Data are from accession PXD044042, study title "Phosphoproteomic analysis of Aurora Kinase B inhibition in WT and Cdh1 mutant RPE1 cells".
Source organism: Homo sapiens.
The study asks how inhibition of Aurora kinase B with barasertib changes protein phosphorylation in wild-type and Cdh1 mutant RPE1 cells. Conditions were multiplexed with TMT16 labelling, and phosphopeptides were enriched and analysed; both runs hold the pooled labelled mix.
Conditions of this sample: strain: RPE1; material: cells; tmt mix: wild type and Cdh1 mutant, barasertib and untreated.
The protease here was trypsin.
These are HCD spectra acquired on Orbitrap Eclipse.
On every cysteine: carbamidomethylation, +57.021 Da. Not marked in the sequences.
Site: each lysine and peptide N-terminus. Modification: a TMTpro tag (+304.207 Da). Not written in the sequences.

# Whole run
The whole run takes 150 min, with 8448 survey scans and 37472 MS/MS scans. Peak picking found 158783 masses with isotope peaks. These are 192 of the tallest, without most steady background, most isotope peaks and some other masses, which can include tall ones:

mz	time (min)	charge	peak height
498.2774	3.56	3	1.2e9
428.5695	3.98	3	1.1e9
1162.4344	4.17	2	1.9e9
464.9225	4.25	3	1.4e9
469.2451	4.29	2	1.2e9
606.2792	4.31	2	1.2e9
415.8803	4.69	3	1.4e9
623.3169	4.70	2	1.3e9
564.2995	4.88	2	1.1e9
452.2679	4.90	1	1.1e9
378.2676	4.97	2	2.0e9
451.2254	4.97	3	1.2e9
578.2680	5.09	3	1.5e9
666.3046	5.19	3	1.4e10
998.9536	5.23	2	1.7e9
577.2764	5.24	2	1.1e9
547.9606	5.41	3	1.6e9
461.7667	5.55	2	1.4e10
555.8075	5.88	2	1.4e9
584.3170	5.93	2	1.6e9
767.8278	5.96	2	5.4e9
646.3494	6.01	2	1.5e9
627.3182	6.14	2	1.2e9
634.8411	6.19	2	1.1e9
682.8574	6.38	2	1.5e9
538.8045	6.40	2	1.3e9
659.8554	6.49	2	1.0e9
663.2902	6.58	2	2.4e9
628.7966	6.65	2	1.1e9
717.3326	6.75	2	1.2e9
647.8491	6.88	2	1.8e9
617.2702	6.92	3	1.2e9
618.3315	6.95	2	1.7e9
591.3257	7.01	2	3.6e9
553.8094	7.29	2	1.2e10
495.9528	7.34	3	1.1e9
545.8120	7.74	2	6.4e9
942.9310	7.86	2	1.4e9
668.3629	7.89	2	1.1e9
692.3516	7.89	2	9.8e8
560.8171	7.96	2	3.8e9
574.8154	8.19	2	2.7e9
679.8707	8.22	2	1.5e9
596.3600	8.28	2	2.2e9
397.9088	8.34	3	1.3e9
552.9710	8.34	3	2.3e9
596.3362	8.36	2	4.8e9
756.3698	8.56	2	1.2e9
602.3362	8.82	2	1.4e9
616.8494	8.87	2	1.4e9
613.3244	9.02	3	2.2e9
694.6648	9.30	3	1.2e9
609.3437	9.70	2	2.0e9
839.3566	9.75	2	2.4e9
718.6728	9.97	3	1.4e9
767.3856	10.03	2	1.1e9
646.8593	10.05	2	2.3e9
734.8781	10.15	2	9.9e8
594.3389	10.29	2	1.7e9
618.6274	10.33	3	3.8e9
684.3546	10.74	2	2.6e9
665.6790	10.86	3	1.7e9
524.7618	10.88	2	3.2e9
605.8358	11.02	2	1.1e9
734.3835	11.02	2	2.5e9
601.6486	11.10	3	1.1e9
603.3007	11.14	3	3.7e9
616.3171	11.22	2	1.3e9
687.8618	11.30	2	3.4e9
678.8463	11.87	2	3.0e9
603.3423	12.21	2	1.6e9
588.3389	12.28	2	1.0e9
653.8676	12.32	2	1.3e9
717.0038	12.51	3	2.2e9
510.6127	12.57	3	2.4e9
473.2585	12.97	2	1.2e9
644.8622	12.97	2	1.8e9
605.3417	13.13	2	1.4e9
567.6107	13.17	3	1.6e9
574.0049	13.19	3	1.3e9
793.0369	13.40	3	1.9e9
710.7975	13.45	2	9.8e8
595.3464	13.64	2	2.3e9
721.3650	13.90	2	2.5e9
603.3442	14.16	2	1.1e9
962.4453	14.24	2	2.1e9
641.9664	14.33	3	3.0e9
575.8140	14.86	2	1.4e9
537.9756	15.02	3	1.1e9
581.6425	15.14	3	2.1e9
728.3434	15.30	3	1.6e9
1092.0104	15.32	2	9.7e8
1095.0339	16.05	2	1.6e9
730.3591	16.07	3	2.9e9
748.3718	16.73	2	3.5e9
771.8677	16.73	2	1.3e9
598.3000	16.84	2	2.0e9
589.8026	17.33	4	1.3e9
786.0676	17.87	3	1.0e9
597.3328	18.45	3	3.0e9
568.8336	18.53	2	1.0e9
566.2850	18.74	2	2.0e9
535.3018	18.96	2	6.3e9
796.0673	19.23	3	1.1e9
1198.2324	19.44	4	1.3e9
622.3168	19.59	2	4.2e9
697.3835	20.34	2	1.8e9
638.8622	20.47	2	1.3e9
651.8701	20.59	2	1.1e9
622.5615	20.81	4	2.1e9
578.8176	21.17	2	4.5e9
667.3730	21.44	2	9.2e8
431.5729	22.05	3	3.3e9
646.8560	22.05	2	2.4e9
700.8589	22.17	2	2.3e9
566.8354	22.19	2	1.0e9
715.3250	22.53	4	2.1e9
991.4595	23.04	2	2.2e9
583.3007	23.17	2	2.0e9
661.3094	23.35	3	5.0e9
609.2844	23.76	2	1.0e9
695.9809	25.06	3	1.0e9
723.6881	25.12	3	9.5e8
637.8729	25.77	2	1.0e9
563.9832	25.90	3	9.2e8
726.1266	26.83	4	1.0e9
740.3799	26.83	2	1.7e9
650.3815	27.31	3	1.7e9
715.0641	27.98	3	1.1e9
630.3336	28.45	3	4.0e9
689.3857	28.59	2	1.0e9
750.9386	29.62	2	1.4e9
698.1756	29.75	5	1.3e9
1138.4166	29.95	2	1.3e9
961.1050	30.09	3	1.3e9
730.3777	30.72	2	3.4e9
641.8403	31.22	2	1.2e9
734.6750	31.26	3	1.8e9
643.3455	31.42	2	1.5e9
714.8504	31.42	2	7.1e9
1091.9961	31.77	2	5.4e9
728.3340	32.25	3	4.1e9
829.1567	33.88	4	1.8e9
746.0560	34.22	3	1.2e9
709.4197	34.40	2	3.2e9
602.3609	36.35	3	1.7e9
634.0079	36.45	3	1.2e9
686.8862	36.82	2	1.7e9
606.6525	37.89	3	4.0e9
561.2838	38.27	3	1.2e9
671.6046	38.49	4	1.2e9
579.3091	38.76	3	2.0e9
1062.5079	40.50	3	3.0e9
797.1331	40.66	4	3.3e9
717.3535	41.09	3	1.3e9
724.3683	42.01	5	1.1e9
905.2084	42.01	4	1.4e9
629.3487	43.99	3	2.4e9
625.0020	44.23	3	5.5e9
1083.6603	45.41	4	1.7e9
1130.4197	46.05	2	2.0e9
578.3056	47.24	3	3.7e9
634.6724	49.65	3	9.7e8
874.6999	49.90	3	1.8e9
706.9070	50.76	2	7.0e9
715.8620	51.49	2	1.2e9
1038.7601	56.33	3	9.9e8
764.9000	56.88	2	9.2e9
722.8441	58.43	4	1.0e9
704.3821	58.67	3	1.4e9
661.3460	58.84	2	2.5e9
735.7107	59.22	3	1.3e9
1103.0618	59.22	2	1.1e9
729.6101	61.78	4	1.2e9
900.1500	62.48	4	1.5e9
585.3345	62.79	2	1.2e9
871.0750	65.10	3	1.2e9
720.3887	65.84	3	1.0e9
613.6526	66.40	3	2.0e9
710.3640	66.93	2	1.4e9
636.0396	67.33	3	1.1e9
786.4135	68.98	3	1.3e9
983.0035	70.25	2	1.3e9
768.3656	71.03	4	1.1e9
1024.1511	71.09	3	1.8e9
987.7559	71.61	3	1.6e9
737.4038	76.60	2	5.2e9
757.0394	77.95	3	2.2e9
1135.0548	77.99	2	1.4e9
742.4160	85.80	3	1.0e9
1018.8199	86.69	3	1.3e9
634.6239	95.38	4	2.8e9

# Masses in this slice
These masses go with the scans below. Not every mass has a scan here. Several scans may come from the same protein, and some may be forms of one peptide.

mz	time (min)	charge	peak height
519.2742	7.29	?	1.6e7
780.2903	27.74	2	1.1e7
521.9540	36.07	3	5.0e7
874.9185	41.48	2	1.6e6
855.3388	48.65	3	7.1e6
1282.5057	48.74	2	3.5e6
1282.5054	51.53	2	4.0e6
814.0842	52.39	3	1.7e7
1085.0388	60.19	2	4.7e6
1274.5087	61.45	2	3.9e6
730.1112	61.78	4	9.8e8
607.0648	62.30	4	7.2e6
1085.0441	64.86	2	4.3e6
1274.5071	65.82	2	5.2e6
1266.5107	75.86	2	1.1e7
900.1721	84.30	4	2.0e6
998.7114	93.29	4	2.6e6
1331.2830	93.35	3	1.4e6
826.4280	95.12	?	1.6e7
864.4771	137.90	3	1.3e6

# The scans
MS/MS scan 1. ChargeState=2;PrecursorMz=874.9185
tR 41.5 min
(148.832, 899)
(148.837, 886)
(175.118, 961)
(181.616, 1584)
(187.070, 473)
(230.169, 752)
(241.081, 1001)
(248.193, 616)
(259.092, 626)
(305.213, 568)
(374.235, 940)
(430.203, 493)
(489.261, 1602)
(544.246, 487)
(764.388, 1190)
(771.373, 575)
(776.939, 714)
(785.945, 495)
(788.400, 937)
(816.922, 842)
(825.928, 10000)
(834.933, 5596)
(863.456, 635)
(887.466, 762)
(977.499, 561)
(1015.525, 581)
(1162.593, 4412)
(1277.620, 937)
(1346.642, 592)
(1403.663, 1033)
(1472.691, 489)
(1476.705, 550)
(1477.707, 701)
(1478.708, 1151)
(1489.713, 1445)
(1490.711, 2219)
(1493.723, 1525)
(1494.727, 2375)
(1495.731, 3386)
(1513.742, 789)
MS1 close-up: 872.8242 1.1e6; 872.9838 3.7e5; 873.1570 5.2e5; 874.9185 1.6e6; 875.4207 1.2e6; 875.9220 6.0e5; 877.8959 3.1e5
Identified fragments:
  175.118 y1
  788.400 y7
  887.466 y8
  1015.525 y9
  1162.593 y10
  1277.620 y11
  430.203 y4-NH3
  544.246 y5-NH3
  771.373 y7-NH3
  489.261 b2-H3PO4
  764.388 b4-H3PO4
  863.456 b5-H3PO4
  977.499 b6-H3PO4
  825.928 parent-H3PO4++
  305.213 cleaved tag
Best match: S(+79.97)DFQVNLNNASR
Match confidence: firm
Protein: Catenin delta-1 (CTNND1, O60716)

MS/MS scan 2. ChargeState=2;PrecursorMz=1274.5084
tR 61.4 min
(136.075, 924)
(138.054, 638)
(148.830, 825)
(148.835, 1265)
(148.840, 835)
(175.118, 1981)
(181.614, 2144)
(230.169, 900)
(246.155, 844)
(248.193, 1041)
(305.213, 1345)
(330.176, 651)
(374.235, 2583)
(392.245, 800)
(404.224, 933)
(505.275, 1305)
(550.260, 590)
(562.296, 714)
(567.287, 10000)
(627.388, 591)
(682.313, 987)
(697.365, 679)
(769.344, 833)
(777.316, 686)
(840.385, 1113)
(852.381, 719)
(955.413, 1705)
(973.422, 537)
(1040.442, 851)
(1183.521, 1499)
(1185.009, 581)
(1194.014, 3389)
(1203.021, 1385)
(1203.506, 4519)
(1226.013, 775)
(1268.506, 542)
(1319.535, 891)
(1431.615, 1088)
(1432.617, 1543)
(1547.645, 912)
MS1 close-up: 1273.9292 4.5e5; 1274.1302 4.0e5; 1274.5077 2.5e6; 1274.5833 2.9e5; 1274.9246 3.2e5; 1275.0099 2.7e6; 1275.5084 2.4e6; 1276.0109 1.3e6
Identified fragments:
  175.118 y1
  246.155 y2
  404.224 y4
  567.287 y5
  682.313 y6
  769.344 y7
  330.176 y3-NH3
  550.260 y5-NH3
  1040.442 y10-CH4SO
  1203.506 y11-CH4SO
  1431.615 y13-CH4SO
  505.275 b2-H3PO4
  562.296 b3-H3PO4
  840.385 b5-H3PO4
  955.413 b6-H3PO4
  1183.521 b8-H3PO4
  136.075 Imm-Y
  305.213 cleaved tag
  1432.617 y13-CH4SO 13C
Best match: S(+79.97)MGYDDLDYGM(+15.99)MSDYGTAR
Match confidence: firm
Protein: Catenin delta-1 (CTNND1, O60716)

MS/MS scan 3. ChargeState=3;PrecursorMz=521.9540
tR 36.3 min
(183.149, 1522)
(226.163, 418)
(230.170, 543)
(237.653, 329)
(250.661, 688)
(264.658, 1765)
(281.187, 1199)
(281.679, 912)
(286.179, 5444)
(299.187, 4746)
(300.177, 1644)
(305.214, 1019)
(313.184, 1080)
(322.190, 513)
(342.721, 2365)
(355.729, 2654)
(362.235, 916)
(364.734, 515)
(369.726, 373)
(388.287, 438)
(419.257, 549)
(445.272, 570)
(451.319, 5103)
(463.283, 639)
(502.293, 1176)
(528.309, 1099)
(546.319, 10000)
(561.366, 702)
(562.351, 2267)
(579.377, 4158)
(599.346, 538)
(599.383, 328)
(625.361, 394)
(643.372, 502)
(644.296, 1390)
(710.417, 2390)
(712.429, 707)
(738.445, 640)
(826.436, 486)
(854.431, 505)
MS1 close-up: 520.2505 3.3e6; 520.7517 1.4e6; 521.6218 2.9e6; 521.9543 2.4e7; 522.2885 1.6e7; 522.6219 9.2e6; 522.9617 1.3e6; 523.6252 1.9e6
Identified fragments:
  451.319 y1
  226.163 y1++
  579.377 y2
  710.417 y3
  362.235 b1
  463.283 b2
  644.296 b3
  854.431 b5
  561.366 y2-H2O
  562.351 y2-NH3
  281.679 y2-NH3++
  502.293 y6-H3PO4++
  445.272 b2-H2O
  546.319 b3-H3PO4
  643.372 b4-H3PO4
  826.436 a5
  305.214 cleaved tag
Best match: GTT(+79.97)PLMQK
Match confidence: good
Protein: a variant or close relative of Catenin delta-1 (CTNND1, O60716)

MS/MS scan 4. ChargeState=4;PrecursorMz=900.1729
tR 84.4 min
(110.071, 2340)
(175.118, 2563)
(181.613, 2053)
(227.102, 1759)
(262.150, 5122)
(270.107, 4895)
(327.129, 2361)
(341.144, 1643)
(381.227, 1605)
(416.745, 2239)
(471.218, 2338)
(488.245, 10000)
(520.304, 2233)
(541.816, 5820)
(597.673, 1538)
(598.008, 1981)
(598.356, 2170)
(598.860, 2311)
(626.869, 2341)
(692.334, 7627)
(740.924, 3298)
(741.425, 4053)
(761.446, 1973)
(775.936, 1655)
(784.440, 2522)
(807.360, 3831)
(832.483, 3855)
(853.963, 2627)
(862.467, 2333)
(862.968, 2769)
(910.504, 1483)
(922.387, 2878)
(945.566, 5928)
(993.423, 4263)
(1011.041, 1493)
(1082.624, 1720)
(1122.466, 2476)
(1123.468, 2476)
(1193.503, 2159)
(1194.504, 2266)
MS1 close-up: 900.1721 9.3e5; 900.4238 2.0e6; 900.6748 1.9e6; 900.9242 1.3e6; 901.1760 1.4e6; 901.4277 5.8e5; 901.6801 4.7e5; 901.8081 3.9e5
Identified fragments:
  175.118 y1
  262.150 y2
  488.245 y4
  692.334 y6
  807.360 y7
  922.387 y8
  993.423 y9
  1122.466 y10
  1193.503 y11
  520.304 b2
  761.446 b4
  832.483 b5
  945.566 b6
  1082.624 b7
  541.816 b7++
  598.356 b8++
  626.869 b9++
  740.924 b11++
  784.440 b12++
  471.218 y4-NH3
  862.467 b14-H3PO4++
  227.102 int. PE
  270.107 int. PGD
  327.129 int. GPGD
  341.144 int. PGDA
  110.071 Imm-H
  598.860 b8++ 13C
  741.425 b11++ 13C
  862.968 b14-H3PO4++ 13C
  1123.468 y10 13C
  1194.504 y11 13C
Best match: SQLQALHIGLDSSS(+79.97)IGSGPGDAEADDGFPESR
Match confidence: tentative
Lower-ranked matches: SQLQALHIGLDSS(+79.97)SIGSGPGDAEADDGFPESR (speculative); SQLQALHIGLDSSSIGS(+79.97)GPGDAEADDGFPESR (speculative); SQLQALHIGLDS(+79.97)SSIGSGPGDAEADDGFPESR (speculative)
Protein: Rho-associated protein kinase 2 (ROCK2, O75116)

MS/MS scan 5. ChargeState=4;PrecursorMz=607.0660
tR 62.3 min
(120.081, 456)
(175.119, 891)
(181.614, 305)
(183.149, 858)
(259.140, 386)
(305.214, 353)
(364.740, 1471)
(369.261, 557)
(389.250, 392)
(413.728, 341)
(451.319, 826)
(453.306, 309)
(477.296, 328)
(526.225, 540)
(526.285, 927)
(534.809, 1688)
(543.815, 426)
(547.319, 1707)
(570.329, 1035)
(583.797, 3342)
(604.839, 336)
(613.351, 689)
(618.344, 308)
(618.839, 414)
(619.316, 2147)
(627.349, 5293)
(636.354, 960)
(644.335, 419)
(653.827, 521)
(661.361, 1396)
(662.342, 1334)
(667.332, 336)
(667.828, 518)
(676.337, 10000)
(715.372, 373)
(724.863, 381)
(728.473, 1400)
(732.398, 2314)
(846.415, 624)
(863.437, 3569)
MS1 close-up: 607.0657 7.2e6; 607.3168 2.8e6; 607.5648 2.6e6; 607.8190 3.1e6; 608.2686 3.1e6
Identified fragments:
  175.119 y1
  389.250 y3
  547.319 y5
  661.361 y6
  732.398 y7
  863.437 y8
  413.728 b4++
  526.285 b6++
  583.797 b7++
  619.316 b8++
  676.337 b9++
  724.863 b10++
  259.140 y2-NH3
  644.335 y6-NH3
  715.372 y7-NH3
  846.415 y8-NH3
  728.473 b4-H3PO4
  364.740 b4-H3PO4++
  477.296 b6-H3PO4++
  534.809 b7-H3PO4++
  570.329 b8-H3PO4++
  627.349 b9-H3PO4++
  667.332 b9-H2O++
  667.828 b9-NH3++
  526.225 int. PQDAN
  305.214 cleaved tag
Best match: VRVS(+79.97)PQDANPLMANGTLTR at M+1
Match confidence: firm
Protein: Catenin delta-1 (CTNND1, O60716)

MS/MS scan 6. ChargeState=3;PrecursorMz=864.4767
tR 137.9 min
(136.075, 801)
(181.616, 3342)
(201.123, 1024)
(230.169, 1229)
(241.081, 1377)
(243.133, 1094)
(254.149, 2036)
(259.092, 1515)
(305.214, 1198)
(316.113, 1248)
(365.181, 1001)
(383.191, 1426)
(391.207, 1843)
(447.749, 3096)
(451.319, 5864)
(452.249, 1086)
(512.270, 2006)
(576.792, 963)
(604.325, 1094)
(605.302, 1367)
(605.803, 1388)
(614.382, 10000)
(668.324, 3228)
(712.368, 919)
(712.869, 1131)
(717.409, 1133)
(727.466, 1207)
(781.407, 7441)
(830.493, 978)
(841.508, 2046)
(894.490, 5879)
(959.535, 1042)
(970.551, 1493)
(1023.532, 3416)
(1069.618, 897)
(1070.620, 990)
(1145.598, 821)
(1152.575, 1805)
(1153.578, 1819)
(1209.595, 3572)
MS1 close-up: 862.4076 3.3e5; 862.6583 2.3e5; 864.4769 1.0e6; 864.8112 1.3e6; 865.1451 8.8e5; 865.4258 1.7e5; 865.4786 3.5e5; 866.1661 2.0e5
Identified fragments:
  451.319 y1
  614.382 y2
  727.466 y3
  841.508 y4
  970.551 y5
  1069.618 y6
  452.249 b1
  668.324 b3
  781.407 b4
  894.490 b5
  1023.532 b6
  1152.575 b7
  1209.595 b8
  604.325 b3-CH4SO
  717.409 b4-CH4SO
  830.493 b5-CH4SO
  959.535 b6-CH4SO
  1145.598 b8-CH4SO
  201.123 int. TV
  241.081 int. EE-H2O
  243.133 int. LE
  259.092 int. EE
  316.113 int. EEG
  136.075 Imm-Y
  305.214 cleaved tag
  1070.620 y6 13C
  1153.578 b7 13C
Best match: M(+15.99)TDLLEEGITVVENIYK
Match confidence: firm
Protein: Syntaxin-binding protein 3 (STXBP3, O00186)

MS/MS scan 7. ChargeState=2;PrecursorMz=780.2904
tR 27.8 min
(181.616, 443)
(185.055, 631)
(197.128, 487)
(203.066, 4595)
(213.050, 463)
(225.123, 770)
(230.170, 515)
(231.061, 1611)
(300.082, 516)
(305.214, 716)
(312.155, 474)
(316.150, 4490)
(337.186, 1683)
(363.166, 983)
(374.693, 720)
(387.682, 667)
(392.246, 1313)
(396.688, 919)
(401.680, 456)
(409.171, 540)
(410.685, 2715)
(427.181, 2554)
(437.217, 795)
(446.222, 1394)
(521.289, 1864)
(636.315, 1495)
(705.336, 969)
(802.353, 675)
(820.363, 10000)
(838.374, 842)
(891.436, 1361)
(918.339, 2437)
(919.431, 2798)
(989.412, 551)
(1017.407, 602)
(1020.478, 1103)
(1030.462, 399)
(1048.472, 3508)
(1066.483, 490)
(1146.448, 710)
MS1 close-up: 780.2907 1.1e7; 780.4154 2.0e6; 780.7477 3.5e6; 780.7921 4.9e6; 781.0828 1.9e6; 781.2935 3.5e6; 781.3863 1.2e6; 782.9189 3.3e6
Identified fragments:
  392.246 b1
  521.289 b2
  636.315 b3
  918.339 b5
  1017.407 b6
  1146.448 b7
  203.066 y2-H3PO4
  316.150 y3-H3PO4
  705.336 b4-H3PO4
  820.363 b5-H3PO4
  919.431 b6-H3PO4
  1048.472 b7-H3PO4
  989.412 a6
  305.214 cleaved tag
Best match: SEDS(+79.97)DVELS(+79.97)D
Match confidence: firm
Protein: Zinc finger MYM-type protein 4 (ZMYM4, Q5VZL5)

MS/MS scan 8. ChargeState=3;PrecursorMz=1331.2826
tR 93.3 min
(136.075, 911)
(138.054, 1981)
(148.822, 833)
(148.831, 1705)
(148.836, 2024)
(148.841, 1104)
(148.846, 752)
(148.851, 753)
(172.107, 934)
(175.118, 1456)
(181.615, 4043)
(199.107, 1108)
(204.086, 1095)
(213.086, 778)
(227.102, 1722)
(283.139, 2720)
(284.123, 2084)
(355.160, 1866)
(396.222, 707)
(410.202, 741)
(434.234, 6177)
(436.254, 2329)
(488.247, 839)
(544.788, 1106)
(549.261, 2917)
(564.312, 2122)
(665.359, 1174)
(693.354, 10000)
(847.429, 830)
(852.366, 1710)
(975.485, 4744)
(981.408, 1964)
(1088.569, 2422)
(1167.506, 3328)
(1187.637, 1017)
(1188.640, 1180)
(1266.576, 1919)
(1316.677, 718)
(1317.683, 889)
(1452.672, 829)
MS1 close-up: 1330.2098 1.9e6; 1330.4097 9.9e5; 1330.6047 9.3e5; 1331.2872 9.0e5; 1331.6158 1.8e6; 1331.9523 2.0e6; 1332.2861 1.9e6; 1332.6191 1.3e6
Identified fragments:
  175.118 y1
  434.234 y4
  549.261 y5
  852.366 y8
  981.408 y9
  1167.506 y11
  1266.576 y12
  1452.672 y14
  436.254 b1
  564.312 b2
  693.354 b3
  847.429 b5
  975.485 b6
  1088.569 b7
  1187.637 b8
  1316.677 b9
  665.359 a3
  199.107 int. EP-CO
  213.086 int. DP
  227.102 int. EP
  283.139 int. PGQ
  284.123 int. EPG
  355.160 int. QEP
  396.222 int. PGQI
  136.075 Imm-Y
  1188.640 b8 13C
  1317.683 b9 13C
Best match: MQEPGQIVETYTEEDPEGAMSVVSVETSDDGTTR
Match confidence: good
Protein: Catenin delta-1 (CTNND1, O60716)

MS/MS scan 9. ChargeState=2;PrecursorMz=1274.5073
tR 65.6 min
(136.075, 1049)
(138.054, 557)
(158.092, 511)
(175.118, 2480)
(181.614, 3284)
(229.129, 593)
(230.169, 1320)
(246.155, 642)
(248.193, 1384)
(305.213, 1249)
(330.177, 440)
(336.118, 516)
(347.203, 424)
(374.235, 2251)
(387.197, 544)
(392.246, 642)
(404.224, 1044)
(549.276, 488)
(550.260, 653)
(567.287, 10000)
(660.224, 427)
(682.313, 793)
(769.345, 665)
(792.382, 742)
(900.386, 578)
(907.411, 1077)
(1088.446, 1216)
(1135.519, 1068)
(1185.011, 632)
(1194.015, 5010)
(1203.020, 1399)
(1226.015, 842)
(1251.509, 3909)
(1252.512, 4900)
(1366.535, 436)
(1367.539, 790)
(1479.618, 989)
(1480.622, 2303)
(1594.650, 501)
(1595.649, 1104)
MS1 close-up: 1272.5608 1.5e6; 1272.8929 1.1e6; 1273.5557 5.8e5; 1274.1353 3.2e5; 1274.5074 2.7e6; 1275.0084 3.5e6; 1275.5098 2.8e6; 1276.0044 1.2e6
The same precursor as scan 2, but 4 min later. A modification may sit on another residue here, which would move the fragments between the two sites. Recurring here: that scan's y1, y2, y4, y5, y6 and y7.
Identified fragments:
  175.118 y1
  246.155 y2
  347.203 y3
  404.224 y4
  567.287 y5
  682.313 y6
  769.345 y7
  900.386 y8
  1088.446 y10
  1251.509 y11
  1366.535 y12
  1479.618 y13
  1594.650 y14
  158.092 y1-NH3
  229.129 y2-NH3
  330.177 y3-NH3
  387.197 y4-NH3
  549.276 y5-H2O
  550.260 y5-NH3
  336.118 int. GYD
  136.075 Imm-Y
  305.213 cleaved tag
  1252.512 y11 13C
Best match: S(+79.97)M(+15.99)GYDDLDYGMMSDYGTAR
Match confidence: fair
Lower-ranked matches: SM(+15.99)GY(+79.97)DDLDYGMMSDYGTAR (speculative)
Protein: Catenin delta-1 (CTNND1, O60716)

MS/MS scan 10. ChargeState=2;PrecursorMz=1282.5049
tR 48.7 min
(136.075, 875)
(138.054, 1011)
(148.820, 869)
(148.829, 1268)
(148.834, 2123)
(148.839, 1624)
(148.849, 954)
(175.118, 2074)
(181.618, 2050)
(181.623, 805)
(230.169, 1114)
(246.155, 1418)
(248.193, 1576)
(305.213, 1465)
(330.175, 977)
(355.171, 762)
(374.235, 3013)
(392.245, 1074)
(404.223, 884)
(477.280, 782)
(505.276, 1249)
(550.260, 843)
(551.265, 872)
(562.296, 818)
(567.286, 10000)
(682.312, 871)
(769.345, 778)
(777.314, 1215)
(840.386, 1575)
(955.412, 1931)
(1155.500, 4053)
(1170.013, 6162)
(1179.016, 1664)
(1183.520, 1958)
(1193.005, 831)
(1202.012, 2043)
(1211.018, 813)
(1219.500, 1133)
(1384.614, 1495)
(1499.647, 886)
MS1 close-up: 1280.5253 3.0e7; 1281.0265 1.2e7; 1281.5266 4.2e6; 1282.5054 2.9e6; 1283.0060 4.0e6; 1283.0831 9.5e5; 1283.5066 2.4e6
Compared with scan 2, the neutral mass is about 15.99 Da heavier. Recurring here: that scan's y1, y2, y4, y5, y6 and y7.
Identified fragments:
  175.118 y1
  246.155 y2
  404.223 y4
  567.286 y5
  682.312 y6
  769.345 y7
  330.175 y3-NH3
  550.260 y5-NH3
  1219.500 y11-CH4SO
  505.276 b2-H3PO4
  562.296 b3-H3PO4
  840.386 b5-H3PO4
  955.412 b6-H3PO4
  1183.520 b8-H3PO4
  136.075 Imm-Y
  305.213 cleaved tag
Best match: S(+79.97)MGYDDLDYGM(+15.99)M(+15.99)SDYGTAR
Match confidence: firm
Protein: Catenin delta-1 (CTNND1, O60716)

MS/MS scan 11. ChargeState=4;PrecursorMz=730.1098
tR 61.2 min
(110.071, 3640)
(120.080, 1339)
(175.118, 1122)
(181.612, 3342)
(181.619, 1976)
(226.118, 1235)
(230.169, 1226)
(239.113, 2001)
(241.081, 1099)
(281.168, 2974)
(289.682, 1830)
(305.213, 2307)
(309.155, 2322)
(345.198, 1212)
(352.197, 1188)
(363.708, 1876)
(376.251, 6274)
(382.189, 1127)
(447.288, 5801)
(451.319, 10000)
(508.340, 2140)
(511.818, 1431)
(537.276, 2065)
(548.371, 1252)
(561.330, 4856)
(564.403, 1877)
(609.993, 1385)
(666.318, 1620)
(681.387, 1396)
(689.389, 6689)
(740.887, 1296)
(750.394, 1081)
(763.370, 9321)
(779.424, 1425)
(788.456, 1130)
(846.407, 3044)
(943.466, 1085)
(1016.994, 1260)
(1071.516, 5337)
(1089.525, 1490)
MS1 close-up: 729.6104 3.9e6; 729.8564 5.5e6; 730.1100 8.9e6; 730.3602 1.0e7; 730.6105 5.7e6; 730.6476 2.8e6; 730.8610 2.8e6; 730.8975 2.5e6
Identified fragments:
  175.118 y1
  537.276 y4
  666.318 y5
  763.370 y6
  382.189 y6++
  376.251 b1
  447.288 b2
  561.330 b3
  689.389 b4
  788.456 b5
  846.407 y7-H3PO4
  1071.516 y9-H3PO4
  740.887 b11-H2O++
  226.118 int. PQ
  239.113 int. HT
  352.197 int. TLH
  110.071 Imm-H
  120.080 Imm-F
  305.213 cleaved tag
Best match: AANQVEETLHTHLPQT(+79.97)PETNFR
Match confidence: fair
Lower-ranked matches: AANQVEET(+79.97)LHTHLPQTPETNFR (speculative); AANQVEETLHT(+79.97)HLPQTPETNFR (speculative)
Protein: Zinc finger MYM-type protein 4 (ZMYM4, Q5VZL5)

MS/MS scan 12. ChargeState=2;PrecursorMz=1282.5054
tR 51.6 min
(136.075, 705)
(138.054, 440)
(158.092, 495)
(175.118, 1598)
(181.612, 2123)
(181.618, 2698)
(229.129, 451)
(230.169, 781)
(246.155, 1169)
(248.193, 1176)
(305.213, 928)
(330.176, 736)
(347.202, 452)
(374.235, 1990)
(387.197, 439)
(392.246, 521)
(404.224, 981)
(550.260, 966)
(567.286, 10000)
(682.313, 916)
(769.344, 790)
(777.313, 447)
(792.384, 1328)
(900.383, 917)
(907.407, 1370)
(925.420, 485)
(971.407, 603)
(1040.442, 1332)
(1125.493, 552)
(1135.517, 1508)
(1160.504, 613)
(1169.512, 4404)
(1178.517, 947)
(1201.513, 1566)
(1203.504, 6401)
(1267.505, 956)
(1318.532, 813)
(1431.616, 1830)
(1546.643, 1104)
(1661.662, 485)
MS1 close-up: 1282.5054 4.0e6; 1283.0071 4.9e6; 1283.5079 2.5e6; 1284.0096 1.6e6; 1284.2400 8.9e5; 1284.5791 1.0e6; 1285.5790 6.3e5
Same precursor as scan 10, but 3 min later. A modification may sit on another residue here, which would move the fragments between the two sites. Shared peaks include scan 10's y1, y2, y4, y5, y6 and y7.
Identified fragments:
  175.118 y1
  246.155 y2
  347.202 y3
  404.224 y4
  567.286 y5
  682.313 y6
  769.344 y7
  900.383 y8
  1267.505 y11
  158.092 y1-NH3
  229.129 y2-NH3
  330.176 y3-NH3
  387.197 y4-NH3
  550.260 y5-NH3
  1040.442 y10-CH4SO
  1203.504 y11-CH4SO
  1318.532 y12-CH4SO
  1431.616 y13-CH4SO
  1546.643 y14-CH4SO
  1661.662 y15-CH4SO
  971.407 b6-H3PO4
  136.075 Imm-Y
  305.213 cleaved tag
Best match: S(+79.97)M(+15.99)GYDDLDYGM(+15.99)MSDYGTAR
Match confidence: firm
Protein: Catenin delta-1 (CTNND1, O60716)

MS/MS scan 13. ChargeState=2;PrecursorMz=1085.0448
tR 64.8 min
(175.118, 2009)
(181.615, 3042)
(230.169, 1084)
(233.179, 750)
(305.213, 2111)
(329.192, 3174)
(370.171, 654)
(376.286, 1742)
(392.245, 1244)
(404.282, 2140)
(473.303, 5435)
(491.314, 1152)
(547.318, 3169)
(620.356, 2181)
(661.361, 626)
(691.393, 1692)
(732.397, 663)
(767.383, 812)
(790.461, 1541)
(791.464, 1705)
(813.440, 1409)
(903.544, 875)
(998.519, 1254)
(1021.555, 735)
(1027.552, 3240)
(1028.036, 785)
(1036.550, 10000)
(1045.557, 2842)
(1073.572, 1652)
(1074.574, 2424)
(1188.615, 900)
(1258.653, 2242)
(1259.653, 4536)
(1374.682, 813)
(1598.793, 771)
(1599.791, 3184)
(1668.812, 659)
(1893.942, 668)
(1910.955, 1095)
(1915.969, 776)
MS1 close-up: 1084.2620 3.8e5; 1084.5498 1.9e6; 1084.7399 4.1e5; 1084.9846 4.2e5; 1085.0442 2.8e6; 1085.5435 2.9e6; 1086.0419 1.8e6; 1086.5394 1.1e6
Identified fragments:
  175.118 y1
  547.318 y5
  661.361 y6
  732.397 y7
  1073.572 y10
  1258.653 y12
  1598.793 y15
  404.282 b1
  473.303 b2-H3PO4
  813.440 b5-H3PO4
  998.519 b7-H3PO4
  376.286 a1
  305.213 cleaved tag
Best match: VS(+79.97)PQDANPLMANGTLTR
Match confidence: firm
Protein: Catenin delta-1 (CTNND1, O60716)

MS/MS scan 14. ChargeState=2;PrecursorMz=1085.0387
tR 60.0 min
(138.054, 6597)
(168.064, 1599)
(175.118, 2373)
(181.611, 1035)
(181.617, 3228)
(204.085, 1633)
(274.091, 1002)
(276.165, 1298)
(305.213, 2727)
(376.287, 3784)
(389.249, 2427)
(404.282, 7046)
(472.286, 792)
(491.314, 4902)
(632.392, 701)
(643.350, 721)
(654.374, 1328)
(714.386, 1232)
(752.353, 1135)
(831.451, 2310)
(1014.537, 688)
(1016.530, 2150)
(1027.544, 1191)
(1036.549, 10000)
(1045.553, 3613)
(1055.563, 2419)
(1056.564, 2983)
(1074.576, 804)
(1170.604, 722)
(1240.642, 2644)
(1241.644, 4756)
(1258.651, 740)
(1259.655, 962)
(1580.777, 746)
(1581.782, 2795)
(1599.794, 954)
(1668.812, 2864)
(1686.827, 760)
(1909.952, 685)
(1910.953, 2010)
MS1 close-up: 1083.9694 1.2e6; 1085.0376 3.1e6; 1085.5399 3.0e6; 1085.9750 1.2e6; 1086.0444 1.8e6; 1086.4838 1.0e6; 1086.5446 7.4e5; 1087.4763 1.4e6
Identified fragments:
  175.118 y1
  276.165 y2
  389.249 y3
  404.282 b1
  491.314 b2
  831.451 b5
  1016.530 b7
  1599.794 b13
  472.286 y4-H3PO4
  643.350 y6-H3PO4
  714.386 y7-H3PO4
  1055.563 y10-H3PO4
  1240.642 y12-H3PO4
  1580.777 y15-H3PO4
  1581.782 b13-H2O
  376.287 a1
  305.213 cleaved tag
  1056.564 y10-H3PO4 13C
Best match: VSPQDANPLMANGT(+79.97)LTR
Match confidence: firm
Protein: Catenin delta-1 (CTNND1, O60716)

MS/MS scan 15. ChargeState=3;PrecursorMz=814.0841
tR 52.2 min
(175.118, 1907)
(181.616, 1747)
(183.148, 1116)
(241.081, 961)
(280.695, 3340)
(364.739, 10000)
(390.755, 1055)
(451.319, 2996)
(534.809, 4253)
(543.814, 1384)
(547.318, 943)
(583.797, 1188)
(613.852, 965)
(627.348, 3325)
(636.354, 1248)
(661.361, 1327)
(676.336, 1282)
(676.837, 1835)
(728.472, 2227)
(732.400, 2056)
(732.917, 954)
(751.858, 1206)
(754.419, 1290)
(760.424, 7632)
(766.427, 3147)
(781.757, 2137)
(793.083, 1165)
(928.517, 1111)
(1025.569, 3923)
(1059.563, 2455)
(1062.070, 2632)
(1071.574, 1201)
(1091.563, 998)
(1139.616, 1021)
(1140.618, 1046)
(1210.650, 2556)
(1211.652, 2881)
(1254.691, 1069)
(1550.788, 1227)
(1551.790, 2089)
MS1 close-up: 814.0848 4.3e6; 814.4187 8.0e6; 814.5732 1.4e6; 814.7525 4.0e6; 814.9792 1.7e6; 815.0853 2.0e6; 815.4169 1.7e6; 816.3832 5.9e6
Relative to scan 13, this peptide measures about 271.16 Da heavier. Recurring here: scan 13's y1, y5, y6 and y7.
Identified fragments:
  175.118 y1
  547.318 y5
  661.361 y6
  732.400 y7
  280.695 b2++
  583.797 b7++
  676.336 b9++
  928.517 y9-CH4SO
  1025.569 y10-CH4SO
  1139.616 y11-CH4SO
  1210.650 y12-CH4SO
  1550.788 y15-CH4SO
  728.472 b4-H3PO4
  364.739 b4-H3PO4++
  534.809 b7-H3PO4++
  627.348 b9-H3PO4++
  676.837 b9++ 13C
  1140.618 y11-CH4SO 13C
  1211.652 y12-CH4SO 13C
  1551.790 y15-CH4SO 13C
Best match: VRVS(+79.97)PQDANPLM(+15.99)ANGTLTR
Match confidence: good
Protein: Catenin delta-1 (CTNND1, O60716)

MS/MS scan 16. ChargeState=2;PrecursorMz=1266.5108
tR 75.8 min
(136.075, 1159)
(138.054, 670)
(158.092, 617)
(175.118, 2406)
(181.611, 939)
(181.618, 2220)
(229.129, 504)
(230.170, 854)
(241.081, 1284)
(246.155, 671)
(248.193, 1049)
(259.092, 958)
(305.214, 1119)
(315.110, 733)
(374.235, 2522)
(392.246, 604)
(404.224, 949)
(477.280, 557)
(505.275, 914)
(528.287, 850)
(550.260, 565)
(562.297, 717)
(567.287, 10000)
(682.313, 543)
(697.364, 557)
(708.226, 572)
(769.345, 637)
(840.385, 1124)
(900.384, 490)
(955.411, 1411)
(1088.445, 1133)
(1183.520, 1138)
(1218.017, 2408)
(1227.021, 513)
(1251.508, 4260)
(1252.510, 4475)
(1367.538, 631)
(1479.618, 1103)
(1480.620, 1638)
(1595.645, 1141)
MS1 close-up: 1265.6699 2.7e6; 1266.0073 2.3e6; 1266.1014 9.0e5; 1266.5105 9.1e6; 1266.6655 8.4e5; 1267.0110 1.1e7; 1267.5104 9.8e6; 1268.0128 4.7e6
Compared with scan 2, this peptide measures about 16.00 Da lighter. The peaks in common include that scan's y1, y2, y4, y5, y6 and y7.
Identified fragments:
  175.118 y1
  246.155 y2
  404.224 y4
  567.287 y5
  682.313 y6
  769.345 y7
  900.384 y8
  1088.445 y10
  1251.508 y11
  1479.618 y13
  158.092 y1-NH3
  229.129 y2-NH3
  550.260 y5-NH3
  505.275 b2-H3PO4
  562.297 b3-H3PO4
  840.385 b5-H3PO4
  955.411 b6-H3PO4
  1183.520 b8-H3PO4
  136.075 Imm-Y
  305.214 cleaved tag
  1252.510 y11 13C
  1480.620 y13 13C
Best match: S(+79.97)MGYDDLDYGMMSDYGTAR
Match confidence: firm
Protein: Catenin delta-1 (CTNND1, O60716)

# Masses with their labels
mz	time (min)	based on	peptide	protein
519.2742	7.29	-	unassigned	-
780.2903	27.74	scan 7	SEDS(+79.97)DVELS(+79.97)D	ZMYM4
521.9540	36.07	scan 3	GTT(+79.97)PLMQK	a variant or close relative of CTNND1
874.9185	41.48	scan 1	S(+79.97)DFQVNLNNASR	CTNND1
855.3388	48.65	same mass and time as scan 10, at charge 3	S(+79.97)MGYDDLDYGM(+15.99)M(+15.99)SDYGTAR	CTNND1
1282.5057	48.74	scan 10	S(+79.97)MGYDDLDYGM(+15.99)M(+15.99)SDYGTAR	CTNND1
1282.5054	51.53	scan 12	S(+79.97)M(+15.99)GYDDLDYGM(+15.99)MSDYGTAR	CTNND1
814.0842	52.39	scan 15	VRVS(+79.97)PQDANPLM(+15.99)ANGTLTR	CTNND1
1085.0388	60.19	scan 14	VSPQDANPLMANGT(+79.97)LTR	CTNND1
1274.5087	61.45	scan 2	S(+79.97)MGYDDLDYGM(+15.99)MSDYGTAR	CTNND1
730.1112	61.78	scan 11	AANQVEETLHTHLPQT(+79.97)PETNFR (site uncertain)	ZMYM4
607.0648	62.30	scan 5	VRVS(+79.97)PQDANPLMANGTLTR at M+1	CTNND1
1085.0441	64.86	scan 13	VS(+79.97)PQDANPLMANGTLTR	CTNND1
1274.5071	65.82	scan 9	S(+79.97)M(+15.99)GYDDLDYGMMSDYGTAR (site uncertain)	CTNND1
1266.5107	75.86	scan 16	S(+79.97)MGYDDLDYGMMSDYGTAR	CTNND1
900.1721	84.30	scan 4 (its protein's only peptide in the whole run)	SQLQALHIGLDSSS(+79.97)IGSGPGDAEADDGFPESR (site uncertain)	ROCK2 (rests on one peptide)
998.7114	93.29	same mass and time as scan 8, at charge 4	MQEPGQIVETYTEEDPEGAMSVVSVETSDDGTTR	CTNND1
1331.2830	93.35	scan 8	MQEPGQIVETYTEEDPEGAMSVVSVETSDDGTTR	CTNND1
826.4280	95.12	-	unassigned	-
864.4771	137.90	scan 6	M(+15.99)TDLLEEGITVVENIYK	STXBP3

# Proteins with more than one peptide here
- Scans 1, 2, 3, 5, 8, 9, 10, 12, 13, 14, 15 and 16: 6 peptides of Catenin delta-1 (CTNND1, O60716) or of its close relatives.
- Scans 7 and 11: 2 peptides of Zinc finger MYM-type protein 4 (ZMYM4, Q5VZL5). These scans cover residues 202-223 and 1539-1548 of its 1548 residues.